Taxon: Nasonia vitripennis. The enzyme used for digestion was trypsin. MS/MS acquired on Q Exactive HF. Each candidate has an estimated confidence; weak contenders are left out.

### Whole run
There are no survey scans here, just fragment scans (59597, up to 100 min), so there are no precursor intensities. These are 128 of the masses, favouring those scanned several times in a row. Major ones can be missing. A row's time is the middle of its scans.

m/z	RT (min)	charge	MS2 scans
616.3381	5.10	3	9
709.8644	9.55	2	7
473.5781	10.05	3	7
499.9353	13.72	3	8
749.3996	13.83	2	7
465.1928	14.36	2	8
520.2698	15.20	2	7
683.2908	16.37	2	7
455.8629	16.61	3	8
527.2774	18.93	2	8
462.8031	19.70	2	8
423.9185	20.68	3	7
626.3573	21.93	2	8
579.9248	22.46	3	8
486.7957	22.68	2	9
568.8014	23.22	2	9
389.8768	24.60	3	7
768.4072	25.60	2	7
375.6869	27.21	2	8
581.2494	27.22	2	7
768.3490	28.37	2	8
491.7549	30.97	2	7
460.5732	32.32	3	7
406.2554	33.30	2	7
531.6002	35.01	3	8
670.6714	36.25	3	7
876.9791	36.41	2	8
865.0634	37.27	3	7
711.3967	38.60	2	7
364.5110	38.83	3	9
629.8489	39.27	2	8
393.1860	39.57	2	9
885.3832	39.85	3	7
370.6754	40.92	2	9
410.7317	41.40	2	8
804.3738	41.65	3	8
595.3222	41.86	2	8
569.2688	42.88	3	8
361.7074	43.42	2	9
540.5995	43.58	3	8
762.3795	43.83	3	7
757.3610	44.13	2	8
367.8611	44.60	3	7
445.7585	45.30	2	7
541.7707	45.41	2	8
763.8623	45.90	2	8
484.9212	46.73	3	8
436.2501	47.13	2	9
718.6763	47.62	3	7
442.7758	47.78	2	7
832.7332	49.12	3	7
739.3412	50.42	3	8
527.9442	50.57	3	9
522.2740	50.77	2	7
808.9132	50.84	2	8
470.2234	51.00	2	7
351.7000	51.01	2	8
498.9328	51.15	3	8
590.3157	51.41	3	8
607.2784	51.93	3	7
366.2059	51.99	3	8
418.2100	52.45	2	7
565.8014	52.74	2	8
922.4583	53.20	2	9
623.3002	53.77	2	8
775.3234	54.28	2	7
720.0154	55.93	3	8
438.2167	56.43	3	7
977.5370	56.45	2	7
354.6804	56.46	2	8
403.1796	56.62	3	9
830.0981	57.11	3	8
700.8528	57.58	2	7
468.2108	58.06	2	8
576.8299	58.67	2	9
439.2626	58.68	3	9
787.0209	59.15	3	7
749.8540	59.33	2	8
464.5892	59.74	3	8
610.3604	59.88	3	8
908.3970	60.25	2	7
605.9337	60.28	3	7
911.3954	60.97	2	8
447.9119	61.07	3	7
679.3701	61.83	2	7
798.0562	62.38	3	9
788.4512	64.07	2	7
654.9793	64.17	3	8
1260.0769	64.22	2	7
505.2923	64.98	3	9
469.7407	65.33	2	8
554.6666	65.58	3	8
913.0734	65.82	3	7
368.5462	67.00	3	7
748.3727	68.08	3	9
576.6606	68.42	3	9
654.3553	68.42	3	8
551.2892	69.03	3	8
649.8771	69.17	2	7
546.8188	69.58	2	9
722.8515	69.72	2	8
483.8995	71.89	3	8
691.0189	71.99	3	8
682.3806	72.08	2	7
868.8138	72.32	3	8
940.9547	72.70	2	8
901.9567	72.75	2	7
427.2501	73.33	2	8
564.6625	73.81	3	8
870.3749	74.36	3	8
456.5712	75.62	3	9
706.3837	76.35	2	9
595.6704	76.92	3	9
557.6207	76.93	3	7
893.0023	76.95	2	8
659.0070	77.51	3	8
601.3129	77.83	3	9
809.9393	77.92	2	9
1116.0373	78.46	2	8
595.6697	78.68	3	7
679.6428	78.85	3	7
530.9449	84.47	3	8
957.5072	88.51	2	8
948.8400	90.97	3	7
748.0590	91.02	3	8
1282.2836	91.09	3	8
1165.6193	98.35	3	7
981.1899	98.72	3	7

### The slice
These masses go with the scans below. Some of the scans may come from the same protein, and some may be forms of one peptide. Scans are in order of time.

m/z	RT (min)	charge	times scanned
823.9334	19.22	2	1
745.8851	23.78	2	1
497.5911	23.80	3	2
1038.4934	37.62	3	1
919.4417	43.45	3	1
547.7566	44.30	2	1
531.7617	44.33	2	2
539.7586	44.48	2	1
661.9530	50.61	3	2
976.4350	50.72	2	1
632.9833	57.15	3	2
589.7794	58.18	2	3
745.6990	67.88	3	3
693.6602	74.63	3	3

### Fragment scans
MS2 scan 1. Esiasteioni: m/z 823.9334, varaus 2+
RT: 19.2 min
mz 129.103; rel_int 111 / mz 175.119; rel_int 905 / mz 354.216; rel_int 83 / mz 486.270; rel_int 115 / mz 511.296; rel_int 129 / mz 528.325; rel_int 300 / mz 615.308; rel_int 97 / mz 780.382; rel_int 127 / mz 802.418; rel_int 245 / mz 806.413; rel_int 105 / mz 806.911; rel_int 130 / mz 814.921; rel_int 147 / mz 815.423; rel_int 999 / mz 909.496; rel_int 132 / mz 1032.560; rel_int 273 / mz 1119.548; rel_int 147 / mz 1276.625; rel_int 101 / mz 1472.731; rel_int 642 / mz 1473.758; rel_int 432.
What each peak is: 175.119: y1 +R, 528.325: y4 +PQK, 1032.560: y9, 1276.625: y11 +DE, 486.270: b4, 615.308: b5 +E, 1119.548: b10, 1472.731: b13 +PQK, 511.296: y4-NH3, 354.216: b3-NH3, 814.921: parent-H2O++, 815.423: parent-NH3++
Best hit: LTRDEANYGVPQKR 90%

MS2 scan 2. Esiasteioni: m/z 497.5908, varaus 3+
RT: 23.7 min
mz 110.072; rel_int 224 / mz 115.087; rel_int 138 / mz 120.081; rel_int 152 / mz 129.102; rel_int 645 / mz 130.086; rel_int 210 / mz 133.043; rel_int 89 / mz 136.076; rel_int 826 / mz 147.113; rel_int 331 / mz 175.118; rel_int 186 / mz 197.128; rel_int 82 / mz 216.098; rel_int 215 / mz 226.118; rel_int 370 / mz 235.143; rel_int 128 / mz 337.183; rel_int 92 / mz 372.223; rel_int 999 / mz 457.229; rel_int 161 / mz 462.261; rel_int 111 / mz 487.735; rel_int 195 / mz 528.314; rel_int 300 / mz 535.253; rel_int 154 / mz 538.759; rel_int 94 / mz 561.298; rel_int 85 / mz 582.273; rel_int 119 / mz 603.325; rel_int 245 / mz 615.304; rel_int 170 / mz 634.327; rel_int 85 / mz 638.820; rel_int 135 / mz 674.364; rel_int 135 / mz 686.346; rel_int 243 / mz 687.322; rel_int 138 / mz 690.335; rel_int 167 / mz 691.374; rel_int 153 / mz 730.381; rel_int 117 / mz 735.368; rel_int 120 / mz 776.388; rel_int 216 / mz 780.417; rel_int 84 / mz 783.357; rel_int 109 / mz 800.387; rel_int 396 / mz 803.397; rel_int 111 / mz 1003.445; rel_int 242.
What each peak is: 147.113: y1 +K, 372.223: y3 +PQ, 528.314: y5 +GV, 691.374: y6 +Y, 638.820: y11++, 615.304: b5, 686.346: b6 +A, 800.387: b7 +N, 129.102: y1-H2O, 130.086: y1-NH3, 197.128: b2-H2O, 783.357: b7-NH3, 1003.445: b9-NH3, 226.118: PQ internal, 136.076: immonium Y
Best hit: LTRDEANYGVPQK 99%

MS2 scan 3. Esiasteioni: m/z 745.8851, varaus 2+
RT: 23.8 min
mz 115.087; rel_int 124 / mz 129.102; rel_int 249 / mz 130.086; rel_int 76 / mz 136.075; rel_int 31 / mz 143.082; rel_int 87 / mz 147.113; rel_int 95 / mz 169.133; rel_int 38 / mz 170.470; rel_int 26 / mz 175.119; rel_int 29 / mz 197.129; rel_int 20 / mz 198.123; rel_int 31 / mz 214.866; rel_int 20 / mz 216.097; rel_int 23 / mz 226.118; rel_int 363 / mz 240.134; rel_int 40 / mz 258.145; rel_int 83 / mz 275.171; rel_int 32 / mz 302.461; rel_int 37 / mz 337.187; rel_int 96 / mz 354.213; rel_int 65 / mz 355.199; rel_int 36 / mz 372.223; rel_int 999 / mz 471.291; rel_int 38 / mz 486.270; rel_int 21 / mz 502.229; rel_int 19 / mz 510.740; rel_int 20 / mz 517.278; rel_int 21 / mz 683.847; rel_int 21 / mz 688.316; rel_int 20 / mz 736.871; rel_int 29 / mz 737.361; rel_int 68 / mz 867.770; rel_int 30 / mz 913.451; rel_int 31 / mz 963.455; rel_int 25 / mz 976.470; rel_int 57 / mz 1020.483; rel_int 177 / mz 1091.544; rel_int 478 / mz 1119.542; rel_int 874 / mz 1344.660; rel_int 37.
Relative to scan 1, this peptide measures about 156.10 Da lighter. The peaks in common include scan 1's b4 and b10. Moved by the same mass: scan 1's y4 to 372.223 (y3 here).
What each peak is: 147.113: y1 +K, 275.171: y2 +Q, 372.223: y3 +P, 471.291: y4 +V, 486.270: b4, 963.455: b8, 1020.483: b9 +G, 510.740: b9++, 1119.542: b10 +V, 1344.660: b12 +PQ, 129.102: y1-H2O, 130.086: y1-NH3, 258.145: y2-NH3, 355.199: y3-NH3, 197.129: b2-H2O, 354.213: b3-NH3, 502.229: b9-NH3++, 1091.544: a10, 736.871: parent-H2O++, 737.361: parent-NH3++, 198.123: PQ-CO internal, 226.118: PQ internal, 136.075: immonium Y
Best hit: LTRDEANYGVPQK 99%

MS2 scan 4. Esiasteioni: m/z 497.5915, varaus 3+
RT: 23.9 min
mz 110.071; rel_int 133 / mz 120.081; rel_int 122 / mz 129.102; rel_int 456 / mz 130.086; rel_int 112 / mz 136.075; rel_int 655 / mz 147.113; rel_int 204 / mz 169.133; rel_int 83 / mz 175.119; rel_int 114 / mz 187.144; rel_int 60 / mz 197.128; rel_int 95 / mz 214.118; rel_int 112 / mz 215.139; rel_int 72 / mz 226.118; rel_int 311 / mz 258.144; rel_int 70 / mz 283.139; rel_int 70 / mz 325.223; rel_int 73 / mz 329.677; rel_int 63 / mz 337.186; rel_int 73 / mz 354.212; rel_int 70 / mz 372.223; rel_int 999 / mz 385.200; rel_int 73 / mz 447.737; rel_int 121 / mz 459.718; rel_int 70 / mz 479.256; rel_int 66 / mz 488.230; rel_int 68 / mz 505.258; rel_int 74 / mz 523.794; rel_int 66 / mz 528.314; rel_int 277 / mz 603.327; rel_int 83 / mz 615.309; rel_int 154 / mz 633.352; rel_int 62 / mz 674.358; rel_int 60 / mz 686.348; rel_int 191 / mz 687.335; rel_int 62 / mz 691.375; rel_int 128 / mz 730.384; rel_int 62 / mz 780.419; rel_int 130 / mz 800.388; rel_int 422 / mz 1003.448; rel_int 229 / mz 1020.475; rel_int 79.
Same precursor as scan 2 and at about the same time. The peaks in common include that scan's b5, b6, b7, y1, y3, y5 and y6.
What each peak is: 147.113: y1 +K, 372.223: y3 +PQ, 528.314: y5 +GV, 691.375: y6 +Y, 215.139: b2 +LT, 615.309: b5 +RDE, 686.348: b6 +A, 800.388: b7 +N, 1020.475: b9 +YG, 129.102: y1-H2O, 130.086: y1-NH3, 258.144: y2-NH3, 197.128: b2-H2O, 354.212: b3-NH3, 1003.448: b9-NH3, 187.144: a2, 226.118: PQ internal, 136.075: immonium Y
Best hit: LTRDEANYGVPQK 99%

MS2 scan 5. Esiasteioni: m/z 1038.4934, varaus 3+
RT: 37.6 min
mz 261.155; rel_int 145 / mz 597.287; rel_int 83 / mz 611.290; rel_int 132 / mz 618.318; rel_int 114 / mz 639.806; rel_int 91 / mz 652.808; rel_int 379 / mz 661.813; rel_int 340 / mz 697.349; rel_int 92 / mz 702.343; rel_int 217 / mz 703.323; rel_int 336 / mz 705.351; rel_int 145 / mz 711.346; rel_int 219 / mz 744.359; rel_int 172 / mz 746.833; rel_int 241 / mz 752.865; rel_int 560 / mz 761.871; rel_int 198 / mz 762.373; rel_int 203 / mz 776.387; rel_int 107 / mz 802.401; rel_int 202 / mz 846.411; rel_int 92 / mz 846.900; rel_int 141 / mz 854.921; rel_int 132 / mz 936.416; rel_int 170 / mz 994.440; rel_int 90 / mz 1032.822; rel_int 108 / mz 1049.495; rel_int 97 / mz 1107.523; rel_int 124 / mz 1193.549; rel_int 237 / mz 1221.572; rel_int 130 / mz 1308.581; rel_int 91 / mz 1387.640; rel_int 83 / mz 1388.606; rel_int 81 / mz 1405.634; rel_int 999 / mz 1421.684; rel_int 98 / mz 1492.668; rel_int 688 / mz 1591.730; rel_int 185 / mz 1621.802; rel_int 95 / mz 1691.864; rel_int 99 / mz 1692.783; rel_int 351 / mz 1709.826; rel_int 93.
What each peak is: 261.155: y2 +NK, 618.318: y6, 705.351: y7 +S, 776.387: y8 +A, 936.416: y9 +C[+57.0215], 1049.495: y10 +L, 1193.549: y12 +GS, 597.287: y12++, 1308.581: y13 +D, 1405.634: y14 +P, 703.323: y14++, 1492.668: y15 +S, 746.833: y15++, 1591.730: y16 +V, 1692.783: y17 +T, 846.900: y17++, 994.440: b9, 1107.523: b10 +L, 1221.572: b11 +N, 611.290: b11++, 661.813: b12++ +T, 1421.684: b13 +V, 711.346: b13++, 761.871: b14++ +T, 1621.802: b15 +V, 854.921: b16++ +S, 1388.606: y14-NH3, 652.808: b12-H2O++, 702.343: b13-H2O++, 752.865: b14-H2O++, 802.401: b15-H2O++, 846.411: b16-NH3++, 1032.822: parent-NH3+++, 762.373: b14++ iso1
Best hit: INHNGHTGYLNTVTVSPDGSLC[+57.0215]ASGGKDNK 99%

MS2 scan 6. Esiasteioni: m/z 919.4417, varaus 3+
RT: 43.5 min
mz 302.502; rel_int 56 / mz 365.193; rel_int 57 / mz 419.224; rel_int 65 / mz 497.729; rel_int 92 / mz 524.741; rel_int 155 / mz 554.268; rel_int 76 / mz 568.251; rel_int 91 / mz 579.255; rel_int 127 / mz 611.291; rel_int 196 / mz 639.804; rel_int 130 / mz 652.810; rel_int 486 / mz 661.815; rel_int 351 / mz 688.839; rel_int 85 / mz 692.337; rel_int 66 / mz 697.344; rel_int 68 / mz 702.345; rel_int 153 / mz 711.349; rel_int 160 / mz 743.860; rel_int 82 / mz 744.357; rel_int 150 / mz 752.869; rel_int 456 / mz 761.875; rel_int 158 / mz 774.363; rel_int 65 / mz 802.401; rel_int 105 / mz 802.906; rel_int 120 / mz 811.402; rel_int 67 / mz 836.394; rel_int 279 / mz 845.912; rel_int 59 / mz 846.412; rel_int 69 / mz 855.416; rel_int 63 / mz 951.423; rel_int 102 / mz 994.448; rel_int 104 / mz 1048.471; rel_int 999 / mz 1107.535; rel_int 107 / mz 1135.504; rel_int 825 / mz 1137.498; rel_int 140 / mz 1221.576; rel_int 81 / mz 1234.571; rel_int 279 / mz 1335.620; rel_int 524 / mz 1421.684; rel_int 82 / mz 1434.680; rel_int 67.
Relative to scan 5, the neutral mass is about 357.16 Da lighter. The peaks in common include that scan's b9, b10, b11, b11++, b12++, b13, b13++ and b14++. Moved by the same mass: scan 5's y8 to 419.224 (y5 here), y9 to 579.255 (y6 here), y10 to 692.337 (y7 here), y12 to 836.394 (y9 here), y13 to 951.423 (y10 here).
What each peak is: 419.224: y5, 579.255: y6 +C[+57.0215], 692.337: y7 +L, 836.394: y9 +GS, 951.423: y10 +D, 1048.471: y11 +P, 524.741: y11++, 1135.504: y12 +S, 568.251: y12++, 1234.571: y13 +V, 1335.620: y14 +T, 1434.680: y15 +V, 365.193: b3 +INH, 774.363: b7, 994.448: b9 +GY, 497.729: b9++, 1107.535: b10 +L, 554.268: b10++, 1221.576: b11 +N, 611.291: b11++, 661.815: b12++ +T, 1421.684: b13 +V, 711.349: b13++, 761.875: b14++ +T, 811.402: b15++ +V, 652.810: b12-H2O++, 702.345: b13-H2O++, 752.869: b14-H2O++, 802.401: b15-H2O++, 845.912: b16-H2O++, 846.412: b16-NH3++, 802.906: b15-H2O++ iso1
Best hit: INHNGHTGYLNTVTVSPDGSLC[+57.0215]ASGGK 99%

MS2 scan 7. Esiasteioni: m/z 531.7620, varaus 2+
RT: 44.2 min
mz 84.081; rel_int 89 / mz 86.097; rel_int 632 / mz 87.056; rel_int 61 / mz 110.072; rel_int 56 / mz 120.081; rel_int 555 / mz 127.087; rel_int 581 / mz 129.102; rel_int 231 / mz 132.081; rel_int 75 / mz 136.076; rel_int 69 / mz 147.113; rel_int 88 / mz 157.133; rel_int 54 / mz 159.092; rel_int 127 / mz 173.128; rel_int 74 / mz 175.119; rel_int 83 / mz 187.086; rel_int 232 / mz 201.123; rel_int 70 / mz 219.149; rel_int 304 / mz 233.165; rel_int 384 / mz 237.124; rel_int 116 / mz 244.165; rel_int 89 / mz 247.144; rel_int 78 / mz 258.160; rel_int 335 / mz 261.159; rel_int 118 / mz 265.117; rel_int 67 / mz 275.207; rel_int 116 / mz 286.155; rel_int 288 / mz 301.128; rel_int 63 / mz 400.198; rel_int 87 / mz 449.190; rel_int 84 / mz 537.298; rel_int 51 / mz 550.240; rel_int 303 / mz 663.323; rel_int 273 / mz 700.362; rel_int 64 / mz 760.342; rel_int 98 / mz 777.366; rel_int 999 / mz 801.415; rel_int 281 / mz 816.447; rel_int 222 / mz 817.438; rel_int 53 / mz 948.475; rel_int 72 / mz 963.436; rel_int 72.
What each peak is: 175.119: y1 +R, 449.190: y3 +NC[+57.0215], 550.240: y4 +T, 663.323: y5 +L, 777.366: y6 +N, 286.155: b2 +VW, 400.198: b3 +N, 760.342: y6-NH3, 258.160: a2, 301.128: WN internal, 86.097: immonium L/I, 87.056: immonium N, 159.092: immonium W
Best hit: VWNLTNC[+57.0215]R 99%
Probably co-isolated: LFTYFDKK (2+, m/z 531.29): 147.113: y1, 261.159: b2, 275.207: y2, 537.298: y4, 700.362: y5, 801.415: y6, 948.475: y7

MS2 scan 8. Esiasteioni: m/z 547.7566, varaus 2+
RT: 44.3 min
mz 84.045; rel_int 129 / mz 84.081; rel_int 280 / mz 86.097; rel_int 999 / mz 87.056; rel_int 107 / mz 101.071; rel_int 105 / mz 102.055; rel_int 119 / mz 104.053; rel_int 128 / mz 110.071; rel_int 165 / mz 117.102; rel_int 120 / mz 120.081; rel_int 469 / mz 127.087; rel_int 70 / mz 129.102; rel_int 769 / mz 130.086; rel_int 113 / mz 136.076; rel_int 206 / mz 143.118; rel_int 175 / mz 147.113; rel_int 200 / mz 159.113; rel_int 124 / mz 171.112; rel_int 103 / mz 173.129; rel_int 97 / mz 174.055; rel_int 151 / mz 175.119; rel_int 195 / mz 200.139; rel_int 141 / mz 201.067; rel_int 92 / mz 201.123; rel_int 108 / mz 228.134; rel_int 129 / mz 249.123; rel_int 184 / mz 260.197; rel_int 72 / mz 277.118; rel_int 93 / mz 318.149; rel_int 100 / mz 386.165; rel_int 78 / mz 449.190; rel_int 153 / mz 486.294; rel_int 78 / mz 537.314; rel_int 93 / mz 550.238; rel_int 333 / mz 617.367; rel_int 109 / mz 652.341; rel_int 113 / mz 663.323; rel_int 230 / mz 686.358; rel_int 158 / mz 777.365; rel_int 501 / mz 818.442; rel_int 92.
Compared with scan 7, the neutral mass is about 31.99 Da heavier. Shared peaks include that scan's y1, y3, y4, y5 and y6. Moved by the same mass: scan 7's b2 to 318.149.
What each peak is: 175.119: y1 +R, 449.190: y3 +NC[+57.0215], 550.238: y4 +T, 663.323: y5 +L, 777.365: y6 +N, 318.149: b2 +VW[+31.9898], 86.097: immonium L/I, 87.056: immonium N
Best hit: VW[+31.9898]NLTNC[+57.0215]R 90%

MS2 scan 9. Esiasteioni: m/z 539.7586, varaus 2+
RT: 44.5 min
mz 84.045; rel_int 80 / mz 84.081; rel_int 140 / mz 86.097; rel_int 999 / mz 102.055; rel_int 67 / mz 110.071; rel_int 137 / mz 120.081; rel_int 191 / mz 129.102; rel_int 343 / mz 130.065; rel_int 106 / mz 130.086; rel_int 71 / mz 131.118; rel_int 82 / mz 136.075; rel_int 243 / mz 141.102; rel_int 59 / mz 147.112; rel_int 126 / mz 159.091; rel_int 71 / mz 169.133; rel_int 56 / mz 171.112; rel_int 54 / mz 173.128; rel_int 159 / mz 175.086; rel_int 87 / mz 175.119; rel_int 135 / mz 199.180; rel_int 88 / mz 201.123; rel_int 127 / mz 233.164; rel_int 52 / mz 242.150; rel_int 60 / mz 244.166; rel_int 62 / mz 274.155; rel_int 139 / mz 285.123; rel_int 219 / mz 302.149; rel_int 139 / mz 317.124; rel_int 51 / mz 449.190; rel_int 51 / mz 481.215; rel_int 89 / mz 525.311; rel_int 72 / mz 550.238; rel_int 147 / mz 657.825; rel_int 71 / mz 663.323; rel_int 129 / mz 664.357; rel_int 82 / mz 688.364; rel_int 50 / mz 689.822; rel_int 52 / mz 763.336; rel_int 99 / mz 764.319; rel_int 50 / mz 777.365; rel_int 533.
Against scan 7, the neutral mass is about 15.99 Da heavier. The peaks in common include scan 7's y1, y3, y4, y5 and y6. Moved by the same mass: scan 7's b2 to 302.149.
What each peak is: 175.119: y1 +R, 449.190: y3 +NC[+57.0215], 550.238: y4 +T, 663.323: y5 +L, 777.365: y6 +N, 302.149: b2 +VW[+15.9949], 481.215: y7-H2O++, 274.155: a2, 317.124: W[+15.9949]N internal, 86.097: immonium L/I, 159.091: immonium W
Best hit: VW[+15.9949]NLTNC[+57.0215]R 75%

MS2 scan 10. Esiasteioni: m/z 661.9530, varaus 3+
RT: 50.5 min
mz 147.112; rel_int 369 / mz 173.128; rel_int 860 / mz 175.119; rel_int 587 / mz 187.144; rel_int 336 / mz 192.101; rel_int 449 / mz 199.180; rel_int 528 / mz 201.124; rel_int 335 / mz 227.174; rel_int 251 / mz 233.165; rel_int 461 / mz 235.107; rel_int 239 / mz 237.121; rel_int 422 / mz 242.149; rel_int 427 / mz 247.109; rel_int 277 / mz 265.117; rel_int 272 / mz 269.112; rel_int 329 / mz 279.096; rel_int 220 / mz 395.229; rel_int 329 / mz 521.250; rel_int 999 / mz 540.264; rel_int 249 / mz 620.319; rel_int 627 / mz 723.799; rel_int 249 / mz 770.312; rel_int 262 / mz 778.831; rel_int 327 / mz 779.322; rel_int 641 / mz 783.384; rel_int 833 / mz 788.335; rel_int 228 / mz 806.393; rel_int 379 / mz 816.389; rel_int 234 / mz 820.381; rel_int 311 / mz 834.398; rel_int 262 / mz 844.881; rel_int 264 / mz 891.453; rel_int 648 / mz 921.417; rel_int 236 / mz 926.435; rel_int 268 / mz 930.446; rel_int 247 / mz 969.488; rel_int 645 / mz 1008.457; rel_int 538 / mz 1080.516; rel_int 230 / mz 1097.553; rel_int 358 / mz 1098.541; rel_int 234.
What each peak is: -
Best hit: no reliable match

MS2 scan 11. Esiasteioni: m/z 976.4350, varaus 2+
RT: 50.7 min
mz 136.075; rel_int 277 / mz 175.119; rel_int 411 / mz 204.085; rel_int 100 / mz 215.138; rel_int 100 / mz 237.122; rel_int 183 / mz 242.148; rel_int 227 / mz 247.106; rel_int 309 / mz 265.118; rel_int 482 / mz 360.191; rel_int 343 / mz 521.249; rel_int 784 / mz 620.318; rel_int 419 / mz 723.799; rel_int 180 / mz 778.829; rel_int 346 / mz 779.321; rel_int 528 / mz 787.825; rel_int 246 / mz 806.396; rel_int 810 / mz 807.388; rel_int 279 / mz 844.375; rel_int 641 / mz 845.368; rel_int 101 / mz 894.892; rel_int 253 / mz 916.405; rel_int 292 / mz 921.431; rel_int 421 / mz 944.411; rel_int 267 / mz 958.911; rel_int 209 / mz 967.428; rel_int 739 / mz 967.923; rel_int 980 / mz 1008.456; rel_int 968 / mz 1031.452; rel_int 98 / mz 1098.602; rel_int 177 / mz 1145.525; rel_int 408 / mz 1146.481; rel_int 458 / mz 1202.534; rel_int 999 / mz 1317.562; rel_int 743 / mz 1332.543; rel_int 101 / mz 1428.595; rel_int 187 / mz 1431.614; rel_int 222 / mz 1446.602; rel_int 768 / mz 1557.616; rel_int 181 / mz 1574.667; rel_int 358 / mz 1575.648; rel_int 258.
What each peak is: 175.119: y1 +R, 521.249: y4 +SC[+57.0215]V, 620.318: y5 +V, 806.396: y6 +W, 921.431: y7 +D, 1008.456: y8 +S, 1145.525: y9 +H, 1202.534: y10 +G, 1317.562: y11 +D, 1446.602: y12 +E, 723.799: y12++, 1574.667: y13 +Q, 787.825: y13++, 844.375: y14++ +I, 894.892: y15++ +T, 265.118: b2 +YT, 944.411: b8, 1031.452: b9 +S, 1146.481: b10 +D, 1332.543: b11 +W, 1431.614: b12 +V, 1428.595: y12-H2O, 1557.616: y13-NH3, 778.829: y13-H2O++, 779.321: y13-NH3++, 247.106: b2-H2O, 360.191: b3-H2O, 237.122: a2, 967.428: parent-H2O++, 967.923: parent-NH3++, 215.138: TI internal, 242.148: IQ internal, 136.075: immonium Y
Best hit: YTIQEDGHSDWVSC[+57.0215]VR 99%

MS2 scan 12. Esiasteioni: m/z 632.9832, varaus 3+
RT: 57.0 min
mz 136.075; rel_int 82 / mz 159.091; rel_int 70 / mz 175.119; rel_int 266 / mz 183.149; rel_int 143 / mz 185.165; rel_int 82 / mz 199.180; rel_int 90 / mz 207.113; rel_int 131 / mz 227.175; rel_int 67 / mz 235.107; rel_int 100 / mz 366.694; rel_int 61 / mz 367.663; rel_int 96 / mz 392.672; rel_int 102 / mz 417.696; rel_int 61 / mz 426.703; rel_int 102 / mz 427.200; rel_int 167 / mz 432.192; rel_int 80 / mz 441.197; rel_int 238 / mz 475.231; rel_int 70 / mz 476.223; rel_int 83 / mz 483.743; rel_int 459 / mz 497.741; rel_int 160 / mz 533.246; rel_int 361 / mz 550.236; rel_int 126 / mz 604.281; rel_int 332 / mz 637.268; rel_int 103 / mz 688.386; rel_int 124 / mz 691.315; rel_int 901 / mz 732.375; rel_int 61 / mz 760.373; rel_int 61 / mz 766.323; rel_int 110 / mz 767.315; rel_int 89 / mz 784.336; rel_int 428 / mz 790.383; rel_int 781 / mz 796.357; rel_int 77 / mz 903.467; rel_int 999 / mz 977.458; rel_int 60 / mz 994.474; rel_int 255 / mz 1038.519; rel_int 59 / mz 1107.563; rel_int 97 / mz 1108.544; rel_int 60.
What each peak is: 175.119: y1 +R, 476.223: y3 +WD, 533.246: y4 +G, 604.281: y5 +A, 691.315: y6 +S, 790.383: y7 +V, 903.467: y8 +I, 235.107: b2 +FS, 784.336: b7, 392.672: b7++, 441.197: b8++ +P, 994.474: b9 +I, 497.741: b9++, 1107.563: b10 +I, 766.323: b7-H2O, 767.315: b7-NH3, 432.192: b8-H2O++, 207.113: a2, 199.180: II-CO internal, 227.175: II internal, 550.236: PNHSN internal, 159.091: immonium W
Best hit: FSPNHSNPIIVSAGWDR 99%

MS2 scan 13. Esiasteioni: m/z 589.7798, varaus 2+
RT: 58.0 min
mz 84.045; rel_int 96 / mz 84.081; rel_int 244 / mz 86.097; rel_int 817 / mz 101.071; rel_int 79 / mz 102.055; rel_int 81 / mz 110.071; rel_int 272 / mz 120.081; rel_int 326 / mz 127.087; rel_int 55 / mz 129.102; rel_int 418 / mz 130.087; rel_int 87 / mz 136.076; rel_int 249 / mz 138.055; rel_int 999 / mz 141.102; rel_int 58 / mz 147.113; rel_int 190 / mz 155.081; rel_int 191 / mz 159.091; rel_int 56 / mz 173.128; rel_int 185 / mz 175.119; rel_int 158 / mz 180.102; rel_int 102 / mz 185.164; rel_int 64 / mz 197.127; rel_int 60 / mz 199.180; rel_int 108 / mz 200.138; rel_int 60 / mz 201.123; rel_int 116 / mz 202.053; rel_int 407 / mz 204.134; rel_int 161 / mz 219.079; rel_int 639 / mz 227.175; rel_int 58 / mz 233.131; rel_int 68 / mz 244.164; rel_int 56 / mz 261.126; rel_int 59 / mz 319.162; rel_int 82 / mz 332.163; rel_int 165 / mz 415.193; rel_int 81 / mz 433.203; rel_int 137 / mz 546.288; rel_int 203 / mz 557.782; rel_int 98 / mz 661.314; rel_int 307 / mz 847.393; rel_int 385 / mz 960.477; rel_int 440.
What each peak is: 147.113: y1 +K, 204.134: y2 +G, 319.162: y3 +D, 433.203: y4 +N, 546.288: y5 +L, 661.314: y6 +D, 847.393: y7 +W, 960.477: y8 +L, 219.079: b2 +AM[+15.9949], 332.163: b3 +L, 129.102: y1-H2O, 130.087: y1-NH3, 415.193: y4-H2O, 155.081: b2-CH4SO, 557.782: parent-CH4SO++, 233.131: M[+15.9949]L-CO internal, 261.126: M[+15.9949]L internal, 84.081: immonium K-NH3, 86.097: immonium L/I, 159.091: immonium W
Best hit: AM[+15.9949]LWDLNDGK 99%

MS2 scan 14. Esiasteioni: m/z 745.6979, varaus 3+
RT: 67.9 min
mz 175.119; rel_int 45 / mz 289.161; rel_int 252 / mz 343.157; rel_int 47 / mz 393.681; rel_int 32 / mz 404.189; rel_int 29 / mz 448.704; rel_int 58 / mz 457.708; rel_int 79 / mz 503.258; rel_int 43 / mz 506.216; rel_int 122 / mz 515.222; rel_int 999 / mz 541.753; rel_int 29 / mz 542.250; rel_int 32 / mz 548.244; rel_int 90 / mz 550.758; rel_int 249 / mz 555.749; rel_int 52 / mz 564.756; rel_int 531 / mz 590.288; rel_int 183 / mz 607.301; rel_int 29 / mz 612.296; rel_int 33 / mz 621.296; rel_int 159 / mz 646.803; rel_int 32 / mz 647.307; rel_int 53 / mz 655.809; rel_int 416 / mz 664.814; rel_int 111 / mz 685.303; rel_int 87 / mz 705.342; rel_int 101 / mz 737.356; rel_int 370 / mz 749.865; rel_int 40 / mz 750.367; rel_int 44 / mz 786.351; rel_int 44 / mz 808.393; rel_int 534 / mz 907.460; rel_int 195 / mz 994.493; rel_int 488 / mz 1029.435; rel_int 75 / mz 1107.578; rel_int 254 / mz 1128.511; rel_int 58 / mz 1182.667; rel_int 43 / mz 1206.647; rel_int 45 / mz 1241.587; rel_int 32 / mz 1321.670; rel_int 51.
What each peak is: 175.119: y1 +R, 289.161: y2 +N, 404.189: y3 +D, 503.258: y4 +V, 590.288: y5 +S, 737.356: y6 +F, 808.393: y7 +A, 907.460: y8 +V, 994.493: y9 +S, 1107.578: y10 +L, 1206.647: y11 +V, 1321.670: y12 +D, 548.244: b4, 685.303: b5 +H, 343.157: b5++, 786.351: b6 +T, 393.681: b6++, 457.708: b7++ +Q, 1029.435: b8 +D, 515.222: b8++, 1128.511: b9 +V, 564.756: b9++, 1241.587: b10 +L, 621.296: b10++, 664.814: b11++ +S, 749.865: b13++ +VA, 448.704: b7-H2O++, 506.216: b8-H2O++, 555.749: b9-H2O++, 612.296: b10-H2O++, 655.809: b11-H2O++, 705.342: b12-H2O++, 750.367: b13++ iso1
Best hit: RFEDHTQDVLSVAFSVDNR 99%

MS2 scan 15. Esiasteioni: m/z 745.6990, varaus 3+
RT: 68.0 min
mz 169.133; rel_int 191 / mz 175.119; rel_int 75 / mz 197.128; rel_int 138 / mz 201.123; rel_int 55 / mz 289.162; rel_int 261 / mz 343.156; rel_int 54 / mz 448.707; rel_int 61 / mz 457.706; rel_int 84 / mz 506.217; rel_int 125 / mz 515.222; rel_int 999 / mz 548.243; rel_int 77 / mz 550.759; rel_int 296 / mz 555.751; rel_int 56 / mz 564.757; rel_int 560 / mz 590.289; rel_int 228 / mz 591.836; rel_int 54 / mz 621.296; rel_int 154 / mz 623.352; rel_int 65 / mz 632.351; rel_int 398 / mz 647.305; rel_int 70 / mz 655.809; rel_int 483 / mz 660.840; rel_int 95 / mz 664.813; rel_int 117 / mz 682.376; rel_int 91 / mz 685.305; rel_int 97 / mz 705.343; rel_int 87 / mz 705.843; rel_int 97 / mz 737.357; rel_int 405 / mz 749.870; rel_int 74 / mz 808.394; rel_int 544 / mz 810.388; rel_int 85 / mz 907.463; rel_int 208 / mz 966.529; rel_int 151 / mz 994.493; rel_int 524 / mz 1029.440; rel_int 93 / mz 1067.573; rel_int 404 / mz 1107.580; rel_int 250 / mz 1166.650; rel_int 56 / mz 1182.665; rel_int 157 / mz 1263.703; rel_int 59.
The same precursor as scan 14 and at about the same time. The peaks in common include that scan's y1, y2, y5, y6, y7, y8, y9 and y10.
What each peak is: 175.119: y1 +R, 289.162: y2 +N, 590.289: y5 +SVD, 737.357: y6 +F, 808.394: y7 +A, 907.463: y8 +V, 994.493: y9 +S, 1107.580: y10 +L, 548.243: b4, 685.305: b5 +H, 343.156: b5++, 457.706: b7++ +TQ, 1029.440: b8 +D, 515.222: b8++, 564.757: b9++ +V, 621.296: b10++ +L, 664.813: b11++ +S, 749.870: b13++ +VA, 448.707: b7-H2O++, 506.217: b8-H2O++, 555.751: b9-H2O++, 655.809: b11-H2O++, 705.343: b12-H2O++, 201.123: LS internal, 705.843: b12-H2O++ iso1
Best hit: RFEDHTQDVLSVAFSVDNR 99%

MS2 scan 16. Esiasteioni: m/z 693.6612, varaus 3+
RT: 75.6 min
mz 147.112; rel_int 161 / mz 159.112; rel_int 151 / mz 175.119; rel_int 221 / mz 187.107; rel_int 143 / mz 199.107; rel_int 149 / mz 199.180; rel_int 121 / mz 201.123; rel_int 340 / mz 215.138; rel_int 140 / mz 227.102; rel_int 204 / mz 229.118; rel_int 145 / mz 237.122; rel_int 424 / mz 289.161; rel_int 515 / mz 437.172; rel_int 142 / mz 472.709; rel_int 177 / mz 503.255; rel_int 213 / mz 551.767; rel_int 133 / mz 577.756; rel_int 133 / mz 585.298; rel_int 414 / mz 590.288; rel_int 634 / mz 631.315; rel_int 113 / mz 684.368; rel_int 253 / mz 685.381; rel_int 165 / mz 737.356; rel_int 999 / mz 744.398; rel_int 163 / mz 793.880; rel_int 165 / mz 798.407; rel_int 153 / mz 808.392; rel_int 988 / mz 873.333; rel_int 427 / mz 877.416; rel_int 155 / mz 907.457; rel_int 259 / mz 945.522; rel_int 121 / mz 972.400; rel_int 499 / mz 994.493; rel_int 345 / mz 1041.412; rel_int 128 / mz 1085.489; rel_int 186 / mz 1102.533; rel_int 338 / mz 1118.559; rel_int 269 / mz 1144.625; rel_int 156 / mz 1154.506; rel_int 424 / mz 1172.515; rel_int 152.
Relative to scan 14, this peptide measures about 156.11 Da lighter. Shared peaks include scan 14's y1, y2, y4, y5, y6, y7, y8 and y9. Shifted by that mass, divided by the ion's charge: that scan's b8 to 873.333 (b7 here), b8++ to 437.172 (b7++ here), b9 to 972.400 (b8 here), b10 to 1085.489 (b9 here).
What each peak is: 175.119: y1 +R, 289.161: y2 +N, 503.255: y4 +VD, 590.288: y5 +S, 737.356: y6 +F, 808.392: y7 +A, 907.457: y8 +V, 994.493: y9 +S, 873.333: b7, 437.172: b7++, 972.400: b8 +V, 1085.489: b9 +L, 1172.515: b10 +S, 1154.506: b10-H2O, 577.756: b10-H2O++, 159.112: SV-CO internal, 187.107: SV internal, 201.123: LS internal
Best hit: FEDHTQDVLSVAFSVDNR 99%

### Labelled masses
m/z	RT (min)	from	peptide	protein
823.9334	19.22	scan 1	LTRDEANYGVPQKR	Small ribosomal subunit protein RACK1 (A0A7M7QRJ8)
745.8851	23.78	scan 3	LTRDEANYGVPQK	Small ribosomal subunit protein RACK1 (A0A7M7QRJ8)
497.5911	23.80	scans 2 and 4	LTRDEANYGVPQK	Small ribosomal subunit protein RACK1 (A0A7M7QRJ8)
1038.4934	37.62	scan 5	INHNGHTGYLNTVTVSPDGSLC[+57.0215]ASGGKDNK	Small ribosomal subunit protein RACK1 (A0A7M7QRJ8)
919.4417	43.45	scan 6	INHNGHTGYLNTVTVSPDGSLC[+57.0215]ASGGK	Small ribosomal subunit protein RACK1 (A0A7M7QRJ8)
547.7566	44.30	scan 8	VW[+31.9898]NLTNC[+57.0215]R	Small ribosomal subunit protein RACK1 (A0A7M7QRJ8)
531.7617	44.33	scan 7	VWNLTNC[+57.0215]R	Small ribosomal subunit protein RACK1 (A0A7M7QRJ8)
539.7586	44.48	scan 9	VW[+15.9949]NLTNC[+57.0215]R (uncertain)	Small ribosomal subunit protein RACK1 (A0A7M7QRJ8), if the peptide is right
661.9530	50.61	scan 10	unassigned	-
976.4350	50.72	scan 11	YTIQEDGHSDWVSC[+57.0215]VR	Small ribosomal subunit protein RACK1 (A0A7M7QRJ8)
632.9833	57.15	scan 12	FSPNHSNPIIVSAGWDR	Small ribosomal subunit protein RACK1 (A0A7M7QRJ8)
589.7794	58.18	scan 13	AM[+15.9949]LWDLNDGK	Small ribosomal subunit protein RACK1 (A0A7M7QRJ8)
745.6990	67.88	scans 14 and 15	RFEDHTQDVLSVAFSVDNR	Small ribosomal subunit protein RACK1 (A0A7M7QRJ8)
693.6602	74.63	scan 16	FEDHTQDVLSVAFSVDNR	Small ribosomal subunit protein RACK1 (A0A7M7QRJ8)

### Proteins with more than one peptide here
- Scans 1, 2, 3, 4, 5, 6, 7, 8, 11, 12, 13, 14, 15 and 16: 10 peptides of Small ribosomal subunit protein RACK1 (100117752, A0A7M7QRJ8). These scans cover residues 45-58, 100-118, 140-172, 176-183 and 186-225 of its 317 residues. Scan 9 may belong here too.